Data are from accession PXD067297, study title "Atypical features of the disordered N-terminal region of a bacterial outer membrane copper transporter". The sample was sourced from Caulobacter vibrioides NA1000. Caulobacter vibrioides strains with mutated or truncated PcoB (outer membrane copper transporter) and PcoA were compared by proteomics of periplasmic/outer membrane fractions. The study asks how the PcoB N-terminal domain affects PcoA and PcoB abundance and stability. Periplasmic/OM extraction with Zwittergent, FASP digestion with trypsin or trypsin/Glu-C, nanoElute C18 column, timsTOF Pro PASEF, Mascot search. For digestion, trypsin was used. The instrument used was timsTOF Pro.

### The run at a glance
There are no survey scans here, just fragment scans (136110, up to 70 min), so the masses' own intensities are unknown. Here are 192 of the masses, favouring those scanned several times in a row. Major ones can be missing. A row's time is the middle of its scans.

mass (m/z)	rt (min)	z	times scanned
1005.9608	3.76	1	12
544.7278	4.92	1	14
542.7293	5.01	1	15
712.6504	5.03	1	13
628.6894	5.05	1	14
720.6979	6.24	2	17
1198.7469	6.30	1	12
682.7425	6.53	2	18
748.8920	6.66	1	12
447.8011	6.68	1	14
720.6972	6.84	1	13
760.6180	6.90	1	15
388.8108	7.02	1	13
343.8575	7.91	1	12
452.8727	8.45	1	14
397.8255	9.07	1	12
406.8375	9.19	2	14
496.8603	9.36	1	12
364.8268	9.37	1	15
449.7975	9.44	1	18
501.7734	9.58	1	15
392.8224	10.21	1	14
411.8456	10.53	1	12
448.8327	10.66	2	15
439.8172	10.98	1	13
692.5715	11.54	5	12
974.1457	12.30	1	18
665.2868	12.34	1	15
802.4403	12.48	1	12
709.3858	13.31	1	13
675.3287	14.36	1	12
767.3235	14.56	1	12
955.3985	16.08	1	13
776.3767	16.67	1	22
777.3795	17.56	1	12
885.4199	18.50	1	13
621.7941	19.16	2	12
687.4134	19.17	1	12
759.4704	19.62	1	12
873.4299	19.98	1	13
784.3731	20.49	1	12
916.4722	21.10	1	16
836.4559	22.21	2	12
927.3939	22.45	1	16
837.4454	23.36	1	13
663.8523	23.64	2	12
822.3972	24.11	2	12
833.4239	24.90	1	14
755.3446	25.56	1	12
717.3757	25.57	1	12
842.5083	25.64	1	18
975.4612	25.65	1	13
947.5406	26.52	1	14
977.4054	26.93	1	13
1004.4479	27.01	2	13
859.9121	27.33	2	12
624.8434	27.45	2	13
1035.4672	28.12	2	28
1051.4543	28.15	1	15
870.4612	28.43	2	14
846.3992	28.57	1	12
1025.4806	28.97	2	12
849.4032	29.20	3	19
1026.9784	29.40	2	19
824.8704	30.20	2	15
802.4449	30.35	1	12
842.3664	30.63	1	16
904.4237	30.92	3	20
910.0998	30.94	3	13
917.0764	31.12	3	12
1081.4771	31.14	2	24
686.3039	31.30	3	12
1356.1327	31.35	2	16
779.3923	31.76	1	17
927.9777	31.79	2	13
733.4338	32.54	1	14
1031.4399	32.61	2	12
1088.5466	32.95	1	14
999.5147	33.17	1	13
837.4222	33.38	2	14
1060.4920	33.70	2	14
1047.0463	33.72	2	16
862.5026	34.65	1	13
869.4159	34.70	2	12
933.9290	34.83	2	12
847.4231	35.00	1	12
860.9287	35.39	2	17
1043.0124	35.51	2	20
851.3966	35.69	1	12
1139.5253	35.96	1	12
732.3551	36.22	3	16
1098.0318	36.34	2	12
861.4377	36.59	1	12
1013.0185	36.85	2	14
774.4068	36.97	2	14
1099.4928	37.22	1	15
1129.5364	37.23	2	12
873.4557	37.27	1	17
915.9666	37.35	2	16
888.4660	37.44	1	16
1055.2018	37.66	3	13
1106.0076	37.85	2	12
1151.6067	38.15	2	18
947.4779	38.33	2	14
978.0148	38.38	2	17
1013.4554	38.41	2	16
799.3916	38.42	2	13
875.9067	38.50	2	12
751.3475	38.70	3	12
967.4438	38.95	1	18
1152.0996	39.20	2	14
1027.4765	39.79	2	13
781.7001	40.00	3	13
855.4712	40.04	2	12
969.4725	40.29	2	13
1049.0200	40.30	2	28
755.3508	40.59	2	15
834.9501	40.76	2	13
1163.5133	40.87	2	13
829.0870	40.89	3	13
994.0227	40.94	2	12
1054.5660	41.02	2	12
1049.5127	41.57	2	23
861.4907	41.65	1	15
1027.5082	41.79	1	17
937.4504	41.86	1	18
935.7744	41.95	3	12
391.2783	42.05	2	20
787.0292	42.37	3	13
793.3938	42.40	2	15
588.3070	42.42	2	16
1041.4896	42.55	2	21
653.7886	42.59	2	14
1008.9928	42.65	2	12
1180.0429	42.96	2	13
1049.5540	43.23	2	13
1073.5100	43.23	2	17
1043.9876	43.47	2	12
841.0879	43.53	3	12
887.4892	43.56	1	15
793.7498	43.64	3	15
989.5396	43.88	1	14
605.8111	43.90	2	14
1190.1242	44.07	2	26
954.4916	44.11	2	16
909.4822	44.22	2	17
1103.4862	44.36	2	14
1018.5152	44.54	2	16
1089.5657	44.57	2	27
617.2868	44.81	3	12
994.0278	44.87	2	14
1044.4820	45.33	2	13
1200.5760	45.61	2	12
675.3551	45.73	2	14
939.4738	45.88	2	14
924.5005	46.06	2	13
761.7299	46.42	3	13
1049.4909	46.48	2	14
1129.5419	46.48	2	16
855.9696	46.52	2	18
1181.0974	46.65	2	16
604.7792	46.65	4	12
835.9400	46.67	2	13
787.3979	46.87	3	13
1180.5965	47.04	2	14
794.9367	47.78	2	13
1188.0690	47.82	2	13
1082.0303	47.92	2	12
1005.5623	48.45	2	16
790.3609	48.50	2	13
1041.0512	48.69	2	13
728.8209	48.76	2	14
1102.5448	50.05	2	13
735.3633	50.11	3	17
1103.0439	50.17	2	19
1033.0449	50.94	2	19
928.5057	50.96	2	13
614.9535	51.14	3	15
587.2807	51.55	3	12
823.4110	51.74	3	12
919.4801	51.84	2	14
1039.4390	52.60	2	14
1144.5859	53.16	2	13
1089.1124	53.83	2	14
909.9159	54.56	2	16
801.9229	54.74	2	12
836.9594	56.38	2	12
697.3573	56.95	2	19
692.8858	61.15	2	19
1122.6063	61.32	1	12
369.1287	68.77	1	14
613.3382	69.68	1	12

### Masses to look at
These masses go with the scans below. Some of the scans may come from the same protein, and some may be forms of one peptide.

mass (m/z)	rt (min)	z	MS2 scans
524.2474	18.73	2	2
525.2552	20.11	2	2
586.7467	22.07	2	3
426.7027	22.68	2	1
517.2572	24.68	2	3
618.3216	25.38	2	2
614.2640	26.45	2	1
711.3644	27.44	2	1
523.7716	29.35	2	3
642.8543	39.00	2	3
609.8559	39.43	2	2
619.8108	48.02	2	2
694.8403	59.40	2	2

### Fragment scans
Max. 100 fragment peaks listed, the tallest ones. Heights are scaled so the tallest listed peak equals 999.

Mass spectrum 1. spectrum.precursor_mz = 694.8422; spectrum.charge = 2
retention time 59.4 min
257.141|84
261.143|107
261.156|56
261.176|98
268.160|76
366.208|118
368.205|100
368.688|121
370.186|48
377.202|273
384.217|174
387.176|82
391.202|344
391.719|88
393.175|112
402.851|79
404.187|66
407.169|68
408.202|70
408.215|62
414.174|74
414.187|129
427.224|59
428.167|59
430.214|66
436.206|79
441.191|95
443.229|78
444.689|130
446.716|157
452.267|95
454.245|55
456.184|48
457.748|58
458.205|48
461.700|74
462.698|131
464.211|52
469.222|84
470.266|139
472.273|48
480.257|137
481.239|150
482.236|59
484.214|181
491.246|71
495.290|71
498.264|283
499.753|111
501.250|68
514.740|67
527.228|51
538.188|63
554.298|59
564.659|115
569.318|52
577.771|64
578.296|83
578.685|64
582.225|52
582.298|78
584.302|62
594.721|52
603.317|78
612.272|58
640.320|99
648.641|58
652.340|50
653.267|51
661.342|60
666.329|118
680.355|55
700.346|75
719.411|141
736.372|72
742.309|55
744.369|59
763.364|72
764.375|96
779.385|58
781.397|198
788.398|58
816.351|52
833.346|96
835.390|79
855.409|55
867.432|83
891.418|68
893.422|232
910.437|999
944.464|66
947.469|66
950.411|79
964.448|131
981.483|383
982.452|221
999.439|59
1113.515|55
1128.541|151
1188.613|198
Matches:
1. QALANPWEAFLE, probability 0.99
Source protein: 30S ribosomal protein S1 (CCNA_03702, A0A0H3CCW5)
Ions assigned:
- y2 +LE, 261.14
- y3 +F, 408.22
- y7, 891.42
- b4, 384.22
- b5 +N, 498.26
- b7 +PW, 781.40
- b8 +E, 910.44
- b9 +A, 981.48
- b10 +F, 1128.54
- b4-H2O, 366.21
- b5-H2O, 480.26
- b5-NH3, 481.24
- b6-NH3, 578.30
- b7-NH3, 764.38
- b8-NH3, 893.42
- b9-NH3, 964.45
- internal PWEA, 484.21
- internal PWEAFL, 744.37

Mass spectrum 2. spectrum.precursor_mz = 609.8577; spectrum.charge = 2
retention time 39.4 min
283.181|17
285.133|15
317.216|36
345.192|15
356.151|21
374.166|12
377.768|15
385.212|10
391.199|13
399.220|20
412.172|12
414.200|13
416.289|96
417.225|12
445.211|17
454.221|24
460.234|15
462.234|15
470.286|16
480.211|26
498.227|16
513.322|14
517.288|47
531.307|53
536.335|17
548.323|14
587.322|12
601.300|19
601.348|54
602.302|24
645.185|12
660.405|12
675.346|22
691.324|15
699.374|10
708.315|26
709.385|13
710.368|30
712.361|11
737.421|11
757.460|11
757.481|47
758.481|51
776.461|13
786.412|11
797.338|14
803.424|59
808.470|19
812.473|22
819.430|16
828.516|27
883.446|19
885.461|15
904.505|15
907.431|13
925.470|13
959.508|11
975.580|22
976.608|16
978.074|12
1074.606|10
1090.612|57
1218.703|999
Matches:
1. KDFAIIDVGLK, probability 0.99
Source protein: 30S ribosomal protein S1 (CCNA_03702, A0A0H3CCW5)
Ions assigned:
- y3 +GLK, 317.22
- y4 +V, 416.29
- y5 +D, 531.31
- y7 +II, 757.48
- y8 +A, 828.52
- y9 +F, 975.58
- y10 +D, 1090.61
- b3 +KDF, 391.20
- b4 +A, 462.23
- b7 +IID, 803.42
- b9 +VG, 959.51
- b3-NH3, 374.17
- b4-NH3, 445.21
- b7-NH3, 786.41
- b8-NH3, 885.46
- prec-NH3^2+, 601.35
- prec, 1218.70

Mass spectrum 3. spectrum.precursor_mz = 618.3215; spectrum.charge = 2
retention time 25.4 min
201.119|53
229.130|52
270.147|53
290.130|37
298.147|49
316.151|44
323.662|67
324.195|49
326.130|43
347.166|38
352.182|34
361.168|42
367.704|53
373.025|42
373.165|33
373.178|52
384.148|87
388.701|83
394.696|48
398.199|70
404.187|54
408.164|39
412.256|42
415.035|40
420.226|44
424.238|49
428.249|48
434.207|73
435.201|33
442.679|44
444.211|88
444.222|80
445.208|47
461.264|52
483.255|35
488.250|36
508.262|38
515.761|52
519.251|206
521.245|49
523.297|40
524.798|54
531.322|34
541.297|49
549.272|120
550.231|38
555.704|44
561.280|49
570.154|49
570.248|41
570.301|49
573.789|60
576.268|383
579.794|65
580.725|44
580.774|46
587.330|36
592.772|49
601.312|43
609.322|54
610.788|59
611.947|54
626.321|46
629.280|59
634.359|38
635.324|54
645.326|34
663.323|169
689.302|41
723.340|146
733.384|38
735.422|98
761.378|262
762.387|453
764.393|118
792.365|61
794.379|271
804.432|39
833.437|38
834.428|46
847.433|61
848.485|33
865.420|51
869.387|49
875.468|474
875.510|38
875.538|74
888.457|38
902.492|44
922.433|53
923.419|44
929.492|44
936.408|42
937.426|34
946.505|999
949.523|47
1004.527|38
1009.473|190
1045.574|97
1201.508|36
Matches:
1. VNHPSQVLAVGD, probability 0.40
Source protein: 30S ribosomal protein S1 (CCNA_03702, A0A0H3CCW5), if the peptide is right
Ions assigned:
- y3 +VGD, 290.13
- y4 +A, 361.17
- b6, 663.32
- b7 +V, 762.39
- b8 +L, 875.47
- b9 +A, 946.51
- b10 +V, 1045.57
- b10^2+, 523.30
- y10-H2O, 1004.53
- b7-NH3^2+, 373.18
- b9-NH3, 929.49
- a6, 635.32
- prec-H2O^2+, 609.32
- internal QVLA, 412.26
- internal SQVL, 428.25

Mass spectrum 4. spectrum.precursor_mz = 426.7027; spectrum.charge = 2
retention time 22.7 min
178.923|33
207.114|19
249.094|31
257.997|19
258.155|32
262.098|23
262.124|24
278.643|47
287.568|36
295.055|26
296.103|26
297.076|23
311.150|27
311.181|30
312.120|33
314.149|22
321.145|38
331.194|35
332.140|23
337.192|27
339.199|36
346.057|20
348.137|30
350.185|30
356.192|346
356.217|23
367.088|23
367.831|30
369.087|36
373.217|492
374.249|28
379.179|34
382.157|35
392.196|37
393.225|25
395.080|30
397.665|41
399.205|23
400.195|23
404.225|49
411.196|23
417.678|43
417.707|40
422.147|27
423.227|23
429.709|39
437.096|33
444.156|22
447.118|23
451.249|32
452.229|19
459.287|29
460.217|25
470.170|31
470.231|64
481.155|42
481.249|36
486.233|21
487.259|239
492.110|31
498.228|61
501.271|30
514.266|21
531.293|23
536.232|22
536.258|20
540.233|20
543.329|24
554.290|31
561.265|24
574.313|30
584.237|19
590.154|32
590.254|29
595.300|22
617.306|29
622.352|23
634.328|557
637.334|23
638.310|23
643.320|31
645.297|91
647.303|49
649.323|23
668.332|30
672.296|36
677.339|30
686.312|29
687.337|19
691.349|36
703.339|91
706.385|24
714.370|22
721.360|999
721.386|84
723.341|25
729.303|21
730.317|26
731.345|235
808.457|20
Matches:
1. MSFNPTR, probability 0.95
Source protein: 30S ribosomal protein S1 (CCNA_03702, A0A0H3CCW5)
Ions assigned:
- y3 +PTR, 373.22
- y4 +N, 487.26
- y5 +F, 634.33
- y6 +S, 721.36
- y2-H2O, 258.16
- y3-NH3, 356.19
- y4-NH3, 470.23
- y5-NH3, 617.31
- y6-H2O, 703.34
- b3-H2O, 348.14
- prec-H2O^2+, 417.71
- internal FNPT, 460.22

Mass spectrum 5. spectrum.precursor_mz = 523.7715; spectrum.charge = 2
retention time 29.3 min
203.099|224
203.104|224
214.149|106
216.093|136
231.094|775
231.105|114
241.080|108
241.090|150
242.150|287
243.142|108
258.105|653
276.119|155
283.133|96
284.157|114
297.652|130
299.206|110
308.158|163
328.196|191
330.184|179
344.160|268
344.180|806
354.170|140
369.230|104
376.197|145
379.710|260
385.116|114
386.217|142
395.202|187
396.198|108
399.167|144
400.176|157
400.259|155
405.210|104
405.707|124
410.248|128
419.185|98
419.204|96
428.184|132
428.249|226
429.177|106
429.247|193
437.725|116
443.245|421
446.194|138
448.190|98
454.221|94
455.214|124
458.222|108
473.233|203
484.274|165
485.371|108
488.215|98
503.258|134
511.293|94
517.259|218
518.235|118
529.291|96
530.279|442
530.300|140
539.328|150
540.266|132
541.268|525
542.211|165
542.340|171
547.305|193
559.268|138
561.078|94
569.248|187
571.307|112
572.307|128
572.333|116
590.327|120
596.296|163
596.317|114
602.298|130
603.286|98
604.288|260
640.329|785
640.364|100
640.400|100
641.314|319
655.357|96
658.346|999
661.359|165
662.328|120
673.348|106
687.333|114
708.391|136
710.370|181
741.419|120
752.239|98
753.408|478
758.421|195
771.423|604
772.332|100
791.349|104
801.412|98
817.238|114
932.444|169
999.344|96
Matches:
1. TELVSQLQE, probability 0.98
Source protein: 30S ribosomal protein S1 (CCNA_03702, A0A0H3CCW5)
Ions assigned:
- y2 +QE, 276.12
- y4 +QL, 517.26
- y5 +S, 604.29
- b2 +TE, 231.09
- b3 +L, 344.18
- b4 +V, 443.25
- b5 +S, 530.28
- b6 +Q, 658.35
- b7 +L, 771.42
- y2-H2O, 258.11
- b6-H2O, 640.33
- b6-NH3, 641.31
- b7-H2O, 753.41
- a2, 203.10
- internal LVSQ, 428.25

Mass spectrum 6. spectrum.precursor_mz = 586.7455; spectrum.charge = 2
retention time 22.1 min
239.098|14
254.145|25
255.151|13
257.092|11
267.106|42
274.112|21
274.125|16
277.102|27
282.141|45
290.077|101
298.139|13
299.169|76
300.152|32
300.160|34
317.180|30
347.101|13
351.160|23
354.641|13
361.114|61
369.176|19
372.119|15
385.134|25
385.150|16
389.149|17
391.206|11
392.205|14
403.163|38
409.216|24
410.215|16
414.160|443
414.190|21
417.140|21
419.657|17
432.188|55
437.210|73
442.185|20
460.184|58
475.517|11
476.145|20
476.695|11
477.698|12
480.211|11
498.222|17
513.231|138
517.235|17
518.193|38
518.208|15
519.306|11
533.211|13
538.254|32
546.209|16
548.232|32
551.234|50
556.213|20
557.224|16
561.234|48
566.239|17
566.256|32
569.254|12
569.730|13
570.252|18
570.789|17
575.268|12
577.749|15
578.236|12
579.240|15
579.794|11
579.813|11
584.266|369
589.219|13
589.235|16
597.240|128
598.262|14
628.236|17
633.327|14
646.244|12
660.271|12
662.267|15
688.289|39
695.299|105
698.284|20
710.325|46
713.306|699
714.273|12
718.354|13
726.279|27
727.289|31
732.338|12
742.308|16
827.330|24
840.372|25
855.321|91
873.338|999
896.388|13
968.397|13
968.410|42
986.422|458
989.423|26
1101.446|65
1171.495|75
Matches:
1. ADLC(+57.02)EAVHEE, probability 0.99
Source protein: Integration host factor subunit alpha (ihfA, B8H546)
Ions assigned:
- y2 +EE, 277.10
- y3 +H, 414.16
- y4 +V, 513.23
- y5 +A, 584.27
- y6 +E, 713.31
- y7 +C(+57.02), 873.34
- y8 +L, 986.42
- y9 +D, 1101.45
- y9^2+, 551.23
- b3 +ADL, 300.15
- b4 +C(+57.02), 460.18
- b6 +EA, 660.27
- b8 +VH, 896.39
- y5-H2O, 566.26
- y6-H2O, 695.30
- y7-H2O, 855.32
- y8-H2O, 968.41
- b3-H2O, 282.14
- a4, 432.19
- prec-NH3^2+, 578.24
- internal HE, 267.11
- internal C(+57.02)E, 290.08
- internal C(+57.02)EA, 361.11
- internal LC(+57.02)E-H2O, 385.15
- internal DLC(+57.02), 389.15
- internal LC(+57.02)E, 403.16
- internal EAVH, 437.21
- internal DLC(+57.02)E, 518.19

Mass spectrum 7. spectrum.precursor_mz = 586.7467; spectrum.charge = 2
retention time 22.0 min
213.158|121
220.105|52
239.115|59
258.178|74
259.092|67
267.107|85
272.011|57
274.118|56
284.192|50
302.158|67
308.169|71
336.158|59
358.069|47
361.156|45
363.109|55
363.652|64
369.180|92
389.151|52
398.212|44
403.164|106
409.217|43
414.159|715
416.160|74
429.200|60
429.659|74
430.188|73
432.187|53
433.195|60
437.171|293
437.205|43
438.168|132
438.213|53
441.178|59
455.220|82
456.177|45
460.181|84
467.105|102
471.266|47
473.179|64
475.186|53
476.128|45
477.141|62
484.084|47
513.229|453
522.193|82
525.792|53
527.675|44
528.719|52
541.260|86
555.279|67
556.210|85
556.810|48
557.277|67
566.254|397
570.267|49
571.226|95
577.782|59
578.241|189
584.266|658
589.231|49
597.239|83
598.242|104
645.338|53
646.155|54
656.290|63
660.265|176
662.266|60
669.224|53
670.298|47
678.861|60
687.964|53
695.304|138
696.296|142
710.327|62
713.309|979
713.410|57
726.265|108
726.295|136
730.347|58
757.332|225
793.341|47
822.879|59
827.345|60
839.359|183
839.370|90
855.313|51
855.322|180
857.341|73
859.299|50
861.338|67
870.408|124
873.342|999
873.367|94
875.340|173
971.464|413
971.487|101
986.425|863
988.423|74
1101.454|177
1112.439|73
The same precursor as scan 6 and at about the same time. The peaks in common include scan 6's b6, y3, y4, y5, y6, y7, y8 and y9.
Matches:
1. ADLC(+57.02)EAVHEE, probability 0.99
Source protein: Integration host factor subunit alpha (ihfA, B8H546)
Ions assigned:
- y3 +HEE, 414.16
- y4 +V, 513.23
- y5 +A, 584.27
- y6 +E, 713.31
- y7 +C(+57.02), 873.34
- y7^2+, 437.17
- y8 +L, 986.43
- y9 +D, 1101.45
- b4, 460.18
- b5 +E, 589.23
- b6 +A, 660.27
- y2-H2O, 259.09
- y5-H2O, 566.25
- y6-H2O, 695.30
- y7-H2O, 855.32
- b5-H2O, 571.23
- a4, 432.19
- prec-NH3^2+, 578.24
- internal HE-CO, 239.12
- internal HE, 267.11
- internal AVH, 308.17
- internal DLC(+57.02), 389.15
- internal LC(+57.02)E, 403.16

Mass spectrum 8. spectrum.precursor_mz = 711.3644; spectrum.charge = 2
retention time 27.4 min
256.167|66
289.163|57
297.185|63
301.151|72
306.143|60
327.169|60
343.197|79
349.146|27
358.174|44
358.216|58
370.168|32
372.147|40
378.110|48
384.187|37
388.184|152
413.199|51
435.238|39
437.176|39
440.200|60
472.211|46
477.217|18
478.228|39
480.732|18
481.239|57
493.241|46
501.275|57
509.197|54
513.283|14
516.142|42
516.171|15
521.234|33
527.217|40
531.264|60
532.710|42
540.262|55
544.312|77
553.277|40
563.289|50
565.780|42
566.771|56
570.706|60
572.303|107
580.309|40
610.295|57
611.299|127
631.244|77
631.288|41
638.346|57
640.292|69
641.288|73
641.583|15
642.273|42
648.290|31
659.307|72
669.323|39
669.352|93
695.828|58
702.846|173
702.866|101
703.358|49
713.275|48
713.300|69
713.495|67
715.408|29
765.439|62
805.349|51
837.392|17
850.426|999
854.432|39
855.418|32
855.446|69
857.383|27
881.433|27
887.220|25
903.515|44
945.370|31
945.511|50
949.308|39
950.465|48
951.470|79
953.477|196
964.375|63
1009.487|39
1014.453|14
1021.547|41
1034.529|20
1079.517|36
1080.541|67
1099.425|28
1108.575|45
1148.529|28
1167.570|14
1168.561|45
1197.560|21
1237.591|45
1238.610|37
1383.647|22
Matches:
1. AIASQTPIYGMNR, probability 0.99
Source protein: NAD kinase (nadK, P58056)
Ions assigned:
- y2 +NR, 289.16
- y4 +GM, 477.22
- y5 +Y, 640.29
- y7 +PI, 850.43
- y8 +T, 951.47
- y9 +Q, 1079.52
- y9^2+, 540.26
- y11 +AS, 1237.59
- b3 +AIA, 256.17
- b4 +S, 343.20
- b6 +QT, 572.30
- b7 +P, 669.35
- b9 +IY, 945.51
- y9-H2O^2+, 531.26
- y10-H2O, 1148.53
- y11-H2O^2+, 610.30
- a6, 544.31
- prec-NH3^2+, 702.85
- internal ASQT, 388.18

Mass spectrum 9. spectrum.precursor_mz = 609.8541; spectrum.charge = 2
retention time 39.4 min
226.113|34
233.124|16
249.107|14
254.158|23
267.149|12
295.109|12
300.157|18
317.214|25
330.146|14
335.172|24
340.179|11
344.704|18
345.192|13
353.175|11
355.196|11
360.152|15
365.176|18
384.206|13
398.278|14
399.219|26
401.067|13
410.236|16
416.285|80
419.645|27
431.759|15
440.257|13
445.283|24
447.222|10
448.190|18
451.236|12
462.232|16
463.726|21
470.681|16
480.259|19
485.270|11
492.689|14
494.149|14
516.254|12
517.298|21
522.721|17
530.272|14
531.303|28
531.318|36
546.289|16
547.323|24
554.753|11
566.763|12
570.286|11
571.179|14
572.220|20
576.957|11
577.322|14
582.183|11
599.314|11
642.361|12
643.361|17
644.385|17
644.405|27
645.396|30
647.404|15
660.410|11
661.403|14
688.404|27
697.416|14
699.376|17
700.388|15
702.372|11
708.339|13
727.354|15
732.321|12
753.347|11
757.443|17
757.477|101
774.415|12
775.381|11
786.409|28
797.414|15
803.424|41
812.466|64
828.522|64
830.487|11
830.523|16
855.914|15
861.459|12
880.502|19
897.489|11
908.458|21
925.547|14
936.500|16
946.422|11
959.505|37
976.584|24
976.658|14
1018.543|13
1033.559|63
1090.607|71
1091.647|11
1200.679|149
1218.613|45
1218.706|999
Same precursor as scan 2 and at about the same time. Recurring here: that scan's b7, b9, y3, y4, y5, y7, y8 and y10.
Matches:
1. KDFAIIDVGLK, probability 0.99
Source protein: 30S ribosomal protein S1 (CCNA_03702, A0A0H3CCW5)
Ions assigned:
- y3 +GLK, 317.21
- y4 +V, 416.29
- y5 +D, 531.32
- y6 +I, 644.41
- y7 +I, 757.48
- y8 +A, 828.52
- y10 +DF, 1090.61
- b4, 462.23
- b6 +II, 688.40
- b6^2+, 344.70
- b7 +D, 803.42
- b9 +VG, 959.51
- b9^2+, 480.26
- b2-H2O, 226.11
- b7-NH3, 786.41
- prec, 1218.71

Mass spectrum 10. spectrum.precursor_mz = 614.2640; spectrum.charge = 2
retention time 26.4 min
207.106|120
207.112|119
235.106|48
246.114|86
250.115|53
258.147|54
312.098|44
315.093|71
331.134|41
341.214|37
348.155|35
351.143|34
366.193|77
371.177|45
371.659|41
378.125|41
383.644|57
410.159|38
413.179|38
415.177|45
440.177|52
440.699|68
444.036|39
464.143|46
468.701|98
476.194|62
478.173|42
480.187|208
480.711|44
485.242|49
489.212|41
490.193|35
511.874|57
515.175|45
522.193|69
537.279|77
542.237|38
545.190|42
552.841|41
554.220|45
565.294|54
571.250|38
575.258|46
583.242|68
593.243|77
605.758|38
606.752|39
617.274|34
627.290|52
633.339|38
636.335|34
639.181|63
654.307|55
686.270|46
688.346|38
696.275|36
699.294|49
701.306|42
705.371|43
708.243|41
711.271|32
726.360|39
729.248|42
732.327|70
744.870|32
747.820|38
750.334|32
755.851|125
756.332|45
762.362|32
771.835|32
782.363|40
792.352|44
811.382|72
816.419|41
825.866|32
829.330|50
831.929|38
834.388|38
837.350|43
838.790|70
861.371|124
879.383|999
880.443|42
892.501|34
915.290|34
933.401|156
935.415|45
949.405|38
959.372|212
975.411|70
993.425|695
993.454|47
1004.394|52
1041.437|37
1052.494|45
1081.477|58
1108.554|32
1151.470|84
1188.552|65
Matches:
1. SFNPTRDDFE, probability 0.40
Source protein: 30S ribosomal protein S1 (CCNA_03702, A0A0H3CCW5), if the peptide is right
Ions assigned:
- y3 +DFE, 410.16
- y7, 879.38
- y8 +N, 993.43
- b2 +SF, 235.11
- b8, 933.40
- y7-H2O, 861.37
- y8-H2O, 975.41
- b3-H2O, 331.13
- a2, 207.11
- prec-NH3^2+, 605.76
- internal PTRDDF, 732.33

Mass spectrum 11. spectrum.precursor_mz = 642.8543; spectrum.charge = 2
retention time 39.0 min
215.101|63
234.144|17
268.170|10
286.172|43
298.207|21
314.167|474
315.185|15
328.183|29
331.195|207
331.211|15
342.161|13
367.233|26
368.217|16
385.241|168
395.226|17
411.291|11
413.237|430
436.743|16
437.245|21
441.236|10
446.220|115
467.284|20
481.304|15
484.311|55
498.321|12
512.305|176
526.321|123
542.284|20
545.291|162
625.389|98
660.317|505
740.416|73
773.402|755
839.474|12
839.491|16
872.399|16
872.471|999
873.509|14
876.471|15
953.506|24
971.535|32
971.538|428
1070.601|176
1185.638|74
Matches:
1. VDVVVLDVDPSK, probability 0.99
Source protein: 30S ribosomal protein S1 (CCNA_03702, A0A0H3CCW5)
Ions assigned:
- y2 +SK, 234.14
- y3 +P, 331.20
- y4 +D, 446.22
- y5 +V, 545.29
- y6 +D, 660.32
- y7 +L, 773.40
- y8 +V, 872.47
- y8^2+, 436.74
- y9 +V, 971.54
- y10 +V, 1070.60
- y11 +D, 1185.64
- b2 +VD, 215.10
- b3 +V, 314.17
- b4 +V, 413.24
- b5 +V, 512.31
- b6 +L, 625.39
- b7 +D, 740.42
- b8 +V, 839.49
- b4-H2O, 395.23
- a3, 286.17
- a4, 385.24
- a5, 484.31
- internal VLD, 328.18

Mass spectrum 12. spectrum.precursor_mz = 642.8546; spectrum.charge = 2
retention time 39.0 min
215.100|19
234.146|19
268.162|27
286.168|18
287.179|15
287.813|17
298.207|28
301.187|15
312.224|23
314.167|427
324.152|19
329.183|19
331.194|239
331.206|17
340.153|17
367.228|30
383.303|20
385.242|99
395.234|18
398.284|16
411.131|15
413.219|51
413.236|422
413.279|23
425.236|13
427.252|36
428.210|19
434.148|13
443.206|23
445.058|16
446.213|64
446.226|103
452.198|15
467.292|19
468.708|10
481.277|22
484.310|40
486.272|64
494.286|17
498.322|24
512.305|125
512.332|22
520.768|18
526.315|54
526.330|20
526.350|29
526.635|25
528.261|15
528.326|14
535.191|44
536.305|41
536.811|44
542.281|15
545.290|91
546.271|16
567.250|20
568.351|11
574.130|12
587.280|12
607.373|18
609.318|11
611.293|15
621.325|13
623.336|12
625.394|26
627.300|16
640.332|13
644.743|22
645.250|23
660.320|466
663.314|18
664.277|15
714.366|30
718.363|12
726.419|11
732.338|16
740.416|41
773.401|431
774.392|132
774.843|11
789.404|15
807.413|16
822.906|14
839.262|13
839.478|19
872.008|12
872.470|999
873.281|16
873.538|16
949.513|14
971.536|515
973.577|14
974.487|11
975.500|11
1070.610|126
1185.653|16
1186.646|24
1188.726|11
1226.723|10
Same precursor as scan 11 and at about the same time. Shared peaks include that scan's y4, y5, y6, y7, y8, y9, y10 and y11.
Matches:
1. VDVVVLDVDPSK, probability 0.99
Source protein: 30S ribosomal protein S1 (CCNA_03702, A0A0H3CCW5)
Ions assigned:
- y2 +SK, 234.15
- y3 +P, 331.19
- y4 +D, 446.23
- y5 +V, 545.29
- y6 +D, 660.32
- y7 +L, 773.40
- y8 +V, 872.47
- y9 +V, 971.54
- y9^2+, 486.27
- y10 +V, 1070.61
- y11 +D, 1185.65
- b2 +VD, 215.10
- b3 +V, 314.17
- b4 +V, 413.24
- b5 +V, 512.31
- b6 +L, 625.39
- b7 +D, 740.42
- b8 +V, 839.48
- y4-H2O, 428.21
- y5-NH3, 528.26
- b4-H2O, 395.23
- b6-H2O, 607.37
- a4, 385.24
- a5, 484.31
- internal VVLD, 427.25

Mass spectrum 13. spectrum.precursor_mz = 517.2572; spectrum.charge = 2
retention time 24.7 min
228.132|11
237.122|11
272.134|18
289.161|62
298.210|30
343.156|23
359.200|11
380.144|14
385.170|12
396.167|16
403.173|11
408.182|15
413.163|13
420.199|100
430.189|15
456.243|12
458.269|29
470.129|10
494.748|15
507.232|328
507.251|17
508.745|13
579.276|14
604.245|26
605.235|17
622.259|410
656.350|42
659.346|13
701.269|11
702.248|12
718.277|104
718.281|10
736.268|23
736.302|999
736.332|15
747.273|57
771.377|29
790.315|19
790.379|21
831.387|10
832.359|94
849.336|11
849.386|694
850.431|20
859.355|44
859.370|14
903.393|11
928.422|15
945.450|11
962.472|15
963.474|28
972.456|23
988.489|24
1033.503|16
Matches:
1. ALLNDSMGGR, probability 0.99
Source protein: 30S ribosomal protein S1 (CCNA_03702, A0A0H3CCW5)
Ions assigned:
- y3 +GGR, 289.16
- y4 +M, 420.20
- y5 +S, 507.23
- y6 +D, 622.26
- y7 +N, 736.30
- y8 +L, 849.39
- y9 +L, 962.47
- b3 +ALL, 298.21
- y3-NH3, 272.13
- y4-NH3, 403.17
- y6-H2O, 604.25
- y6-NH3, 605.24
- y8-NH3, 832.36
- y9-NH3, 945.45
- prec-NH3^2+, 508.75
- prec, 1033.50
- internal LN, 228.13
- internal LNDS, 430.19
- internal LLND, 456.24

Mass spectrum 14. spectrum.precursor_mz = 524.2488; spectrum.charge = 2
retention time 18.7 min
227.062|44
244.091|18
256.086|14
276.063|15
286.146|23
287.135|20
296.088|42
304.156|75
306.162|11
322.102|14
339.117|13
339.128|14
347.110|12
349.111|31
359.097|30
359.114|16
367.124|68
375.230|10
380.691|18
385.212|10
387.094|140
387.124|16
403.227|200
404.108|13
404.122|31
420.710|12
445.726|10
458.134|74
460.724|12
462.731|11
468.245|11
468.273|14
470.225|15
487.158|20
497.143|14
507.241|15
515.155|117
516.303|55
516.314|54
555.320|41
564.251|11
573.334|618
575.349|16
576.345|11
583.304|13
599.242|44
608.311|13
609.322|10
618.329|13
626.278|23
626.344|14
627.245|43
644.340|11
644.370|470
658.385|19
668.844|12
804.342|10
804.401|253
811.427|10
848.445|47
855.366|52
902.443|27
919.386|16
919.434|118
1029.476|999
Matches:
1. QDC(+57.02)AGLVER, probability 0.99
Source protein: Integration host factor subunit alpha (ihfA, B8H546)
Ions assigned:
- y2 +ER, 304.16
- y3 +V, 403.23
- y4 +L, 516.31
- y5 +G, 573.33
- y6 +A, 644.37
- y7 +C(+57.02), 804.40
- y8 +D, 919.43
- b2 +QD, 244.09
- b3 +C(+57.02), 404.12
- y2-H2O, 286.15
- y2-NH3, 287.14
- y3-H2O, 385.21
- y5-H2O, 555.32
- b2-NH3, 227.06
- b3-NH3, 387.09
- b4-NH3, 458.13
- b5-NH3, 515.16
- b6-H2O, 627.25
- b8-H2O, 855.37
- internal DC(+57.02), 276.06

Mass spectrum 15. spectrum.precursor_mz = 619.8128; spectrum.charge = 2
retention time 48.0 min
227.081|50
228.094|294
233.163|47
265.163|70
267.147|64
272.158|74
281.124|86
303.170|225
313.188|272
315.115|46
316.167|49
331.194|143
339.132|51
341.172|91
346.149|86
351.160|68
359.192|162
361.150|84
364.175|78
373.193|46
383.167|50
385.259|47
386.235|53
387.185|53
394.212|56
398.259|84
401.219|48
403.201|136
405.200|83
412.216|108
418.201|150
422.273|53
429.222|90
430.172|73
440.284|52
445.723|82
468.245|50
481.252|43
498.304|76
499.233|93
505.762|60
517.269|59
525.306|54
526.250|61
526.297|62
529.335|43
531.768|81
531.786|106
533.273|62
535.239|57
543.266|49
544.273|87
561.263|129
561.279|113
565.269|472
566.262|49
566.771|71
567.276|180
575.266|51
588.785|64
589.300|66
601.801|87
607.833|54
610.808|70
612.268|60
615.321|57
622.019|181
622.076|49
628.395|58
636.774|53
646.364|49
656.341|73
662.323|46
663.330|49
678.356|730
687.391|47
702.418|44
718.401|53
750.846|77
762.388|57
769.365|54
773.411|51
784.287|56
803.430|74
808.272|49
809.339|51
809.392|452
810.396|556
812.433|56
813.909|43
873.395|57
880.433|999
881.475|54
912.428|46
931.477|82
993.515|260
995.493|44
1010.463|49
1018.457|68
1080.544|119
Matches:
1. GTSLAMLFDAGR, probability 0.99
Source protein: NAD kinase (nadK, P58056)
Ions assigned:
- y4, 418.20
- y5 +F, 565.27
- y6 +L, 678.36
- y7 +M, 809.39
- y7^2+, 405.20
- y8 +A, 880.43
- y9 +L, 993.52
- y10 +S, 1080.54
- b4, 359.19
- b6 +AM, 561.26
- y10-H2O^2+, 531.77
- b3-H2O, 228.09
- b5-H2O, 412.22
- b7-H2O, 656.34
- a4, 331.19
- a6, 533.27
- prec-H2O^2+, 610.81
- internal SLA, 272.16
- internal LAM, 316.17
- internal SLAM, 403.20

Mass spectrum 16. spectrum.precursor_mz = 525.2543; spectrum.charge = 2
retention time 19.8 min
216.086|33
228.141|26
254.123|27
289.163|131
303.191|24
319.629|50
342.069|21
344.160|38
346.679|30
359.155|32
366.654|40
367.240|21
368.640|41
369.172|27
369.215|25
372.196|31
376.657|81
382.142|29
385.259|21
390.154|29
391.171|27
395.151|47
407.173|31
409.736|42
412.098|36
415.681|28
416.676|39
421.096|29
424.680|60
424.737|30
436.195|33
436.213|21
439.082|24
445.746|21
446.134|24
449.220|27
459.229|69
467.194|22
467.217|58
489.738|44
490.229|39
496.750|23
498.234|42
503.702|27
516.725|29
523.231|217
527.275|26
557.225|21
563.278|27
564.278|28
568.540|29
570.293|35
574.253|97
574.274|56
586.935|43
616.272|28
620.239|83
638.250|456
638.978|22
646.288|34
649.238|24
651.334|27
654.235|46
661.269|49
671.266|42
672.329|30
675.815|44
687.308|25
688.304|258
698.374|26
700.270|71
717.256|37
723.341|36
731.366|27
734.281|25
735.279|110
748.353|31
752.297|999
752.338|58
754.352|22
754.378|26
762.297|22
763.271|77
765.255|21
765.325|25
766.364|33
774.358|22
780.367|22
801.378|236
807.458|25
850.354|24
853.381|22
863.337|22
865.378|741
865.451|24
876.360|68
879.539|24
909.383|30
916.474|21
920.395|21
Compared with scan 13, the neutral mass is about 15.99 Da heavier. Recurring here: scan 13's y3. Moved by the same mass: that scan's y4 to 436.20, y5 to 523.23, y6 to 638.25, y7 to 752.30, y8 to 865.38.
Matches:
1. ALLNDSM(+15.99)GGR, probability 0.99
Source protein: 30S ribosomal protein S1 (CCNA_03702, A0A0H3CCW5)
Ions assigned:
- y3 +GGR, 289.16
- y4 +M(+15.99), 436.20
- y5 +S, 523.23
- y6 +D, 638.25
- y6^2+, 319.63
- y7 +N, 752.30
- y7^2+, 376.66
- y8 +L, 865.38
- y9^2+ +L, 489.74
- b5, 527.28
- y4-CH4SO, 372.20
- y5-CH4SO, 459.23
- y6-CH4SO, 574.25
- y6-H2O, 620.24
- y7-H2O, 734.28
- y7-NH3, 735.28
- y8-CH4SO, 801.38
- y8-NH3^2+, 424.68

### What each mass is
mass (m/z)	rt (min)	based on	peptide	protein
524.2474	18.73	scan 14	QDC(+57.02)AGLVER	ihfA
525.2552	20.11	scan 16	ALLNDSM(+15.99)GGR	30S ribosomal protein S1 (A0A0H3CCW5)
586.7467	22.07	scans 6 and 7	ADLC(+57.02)EAVHEE	ihfA
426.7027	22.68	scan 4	MSFNPTR	30S ribosomal protein S1 (A0A0H3CCW5)
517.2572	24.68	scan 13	ALLNDSMGGR	30S ribosomal protein S1 (A0A0H3CCW5)
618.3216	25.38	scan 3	VNHPSQVLAVGD (only a guess)	30S ribosomal protein S1 (A0A0H3CCW5), if the peptide is right
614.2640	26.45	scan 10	SFNPTRDDFE (only a guess)	30S ribosomal protein S1 (A0A0H3CCW5), if the peptide is right
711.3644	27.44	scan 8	AIASQTPIYGMNR	nadK
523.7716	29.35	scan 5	TELVSQLQE	30S ribosomal protein S1 (A0A0H3CCW5)
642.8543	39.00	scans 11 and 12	VDVVVLDVDPSK	30S ribosomal protein S1 (A0A0H3CCW5)
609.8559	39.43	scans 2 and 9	KDFAIIDVGLK	30S ribosomal protein S1 (A0A0H3CCW5)
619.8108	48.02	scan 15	GTSLAMLFDAGR	nadK
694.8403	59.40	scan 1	QALANPWEAFLE	30S ribosomal protein S1 (A0A0H3CCW5)

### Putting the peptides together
- Scans 1, 2, 4, 5, 9, 11, 12, 13 and 16: 6 peptides of 30S ribosomal protein S1 (CCNA_03702, A0A0H3CCW5). These scans cover residues 5-11, 16-25, 42-52, 193-201, 338-349 and 358-369 of its 569 residues. Scans 3 and 10 may belong here too.
- Scans 6, 7 and 14: 2 peptides of Integration host factor subunit alpha (ihfA, B8H546). These scans cover residues 9-18 and 24-32 of its 100 residues.
- Scans 8 and 15: 2 peptides of NAD kinase (nadK, P58056). These scans cover residues 59-71 and 236-247 of its 260 residues.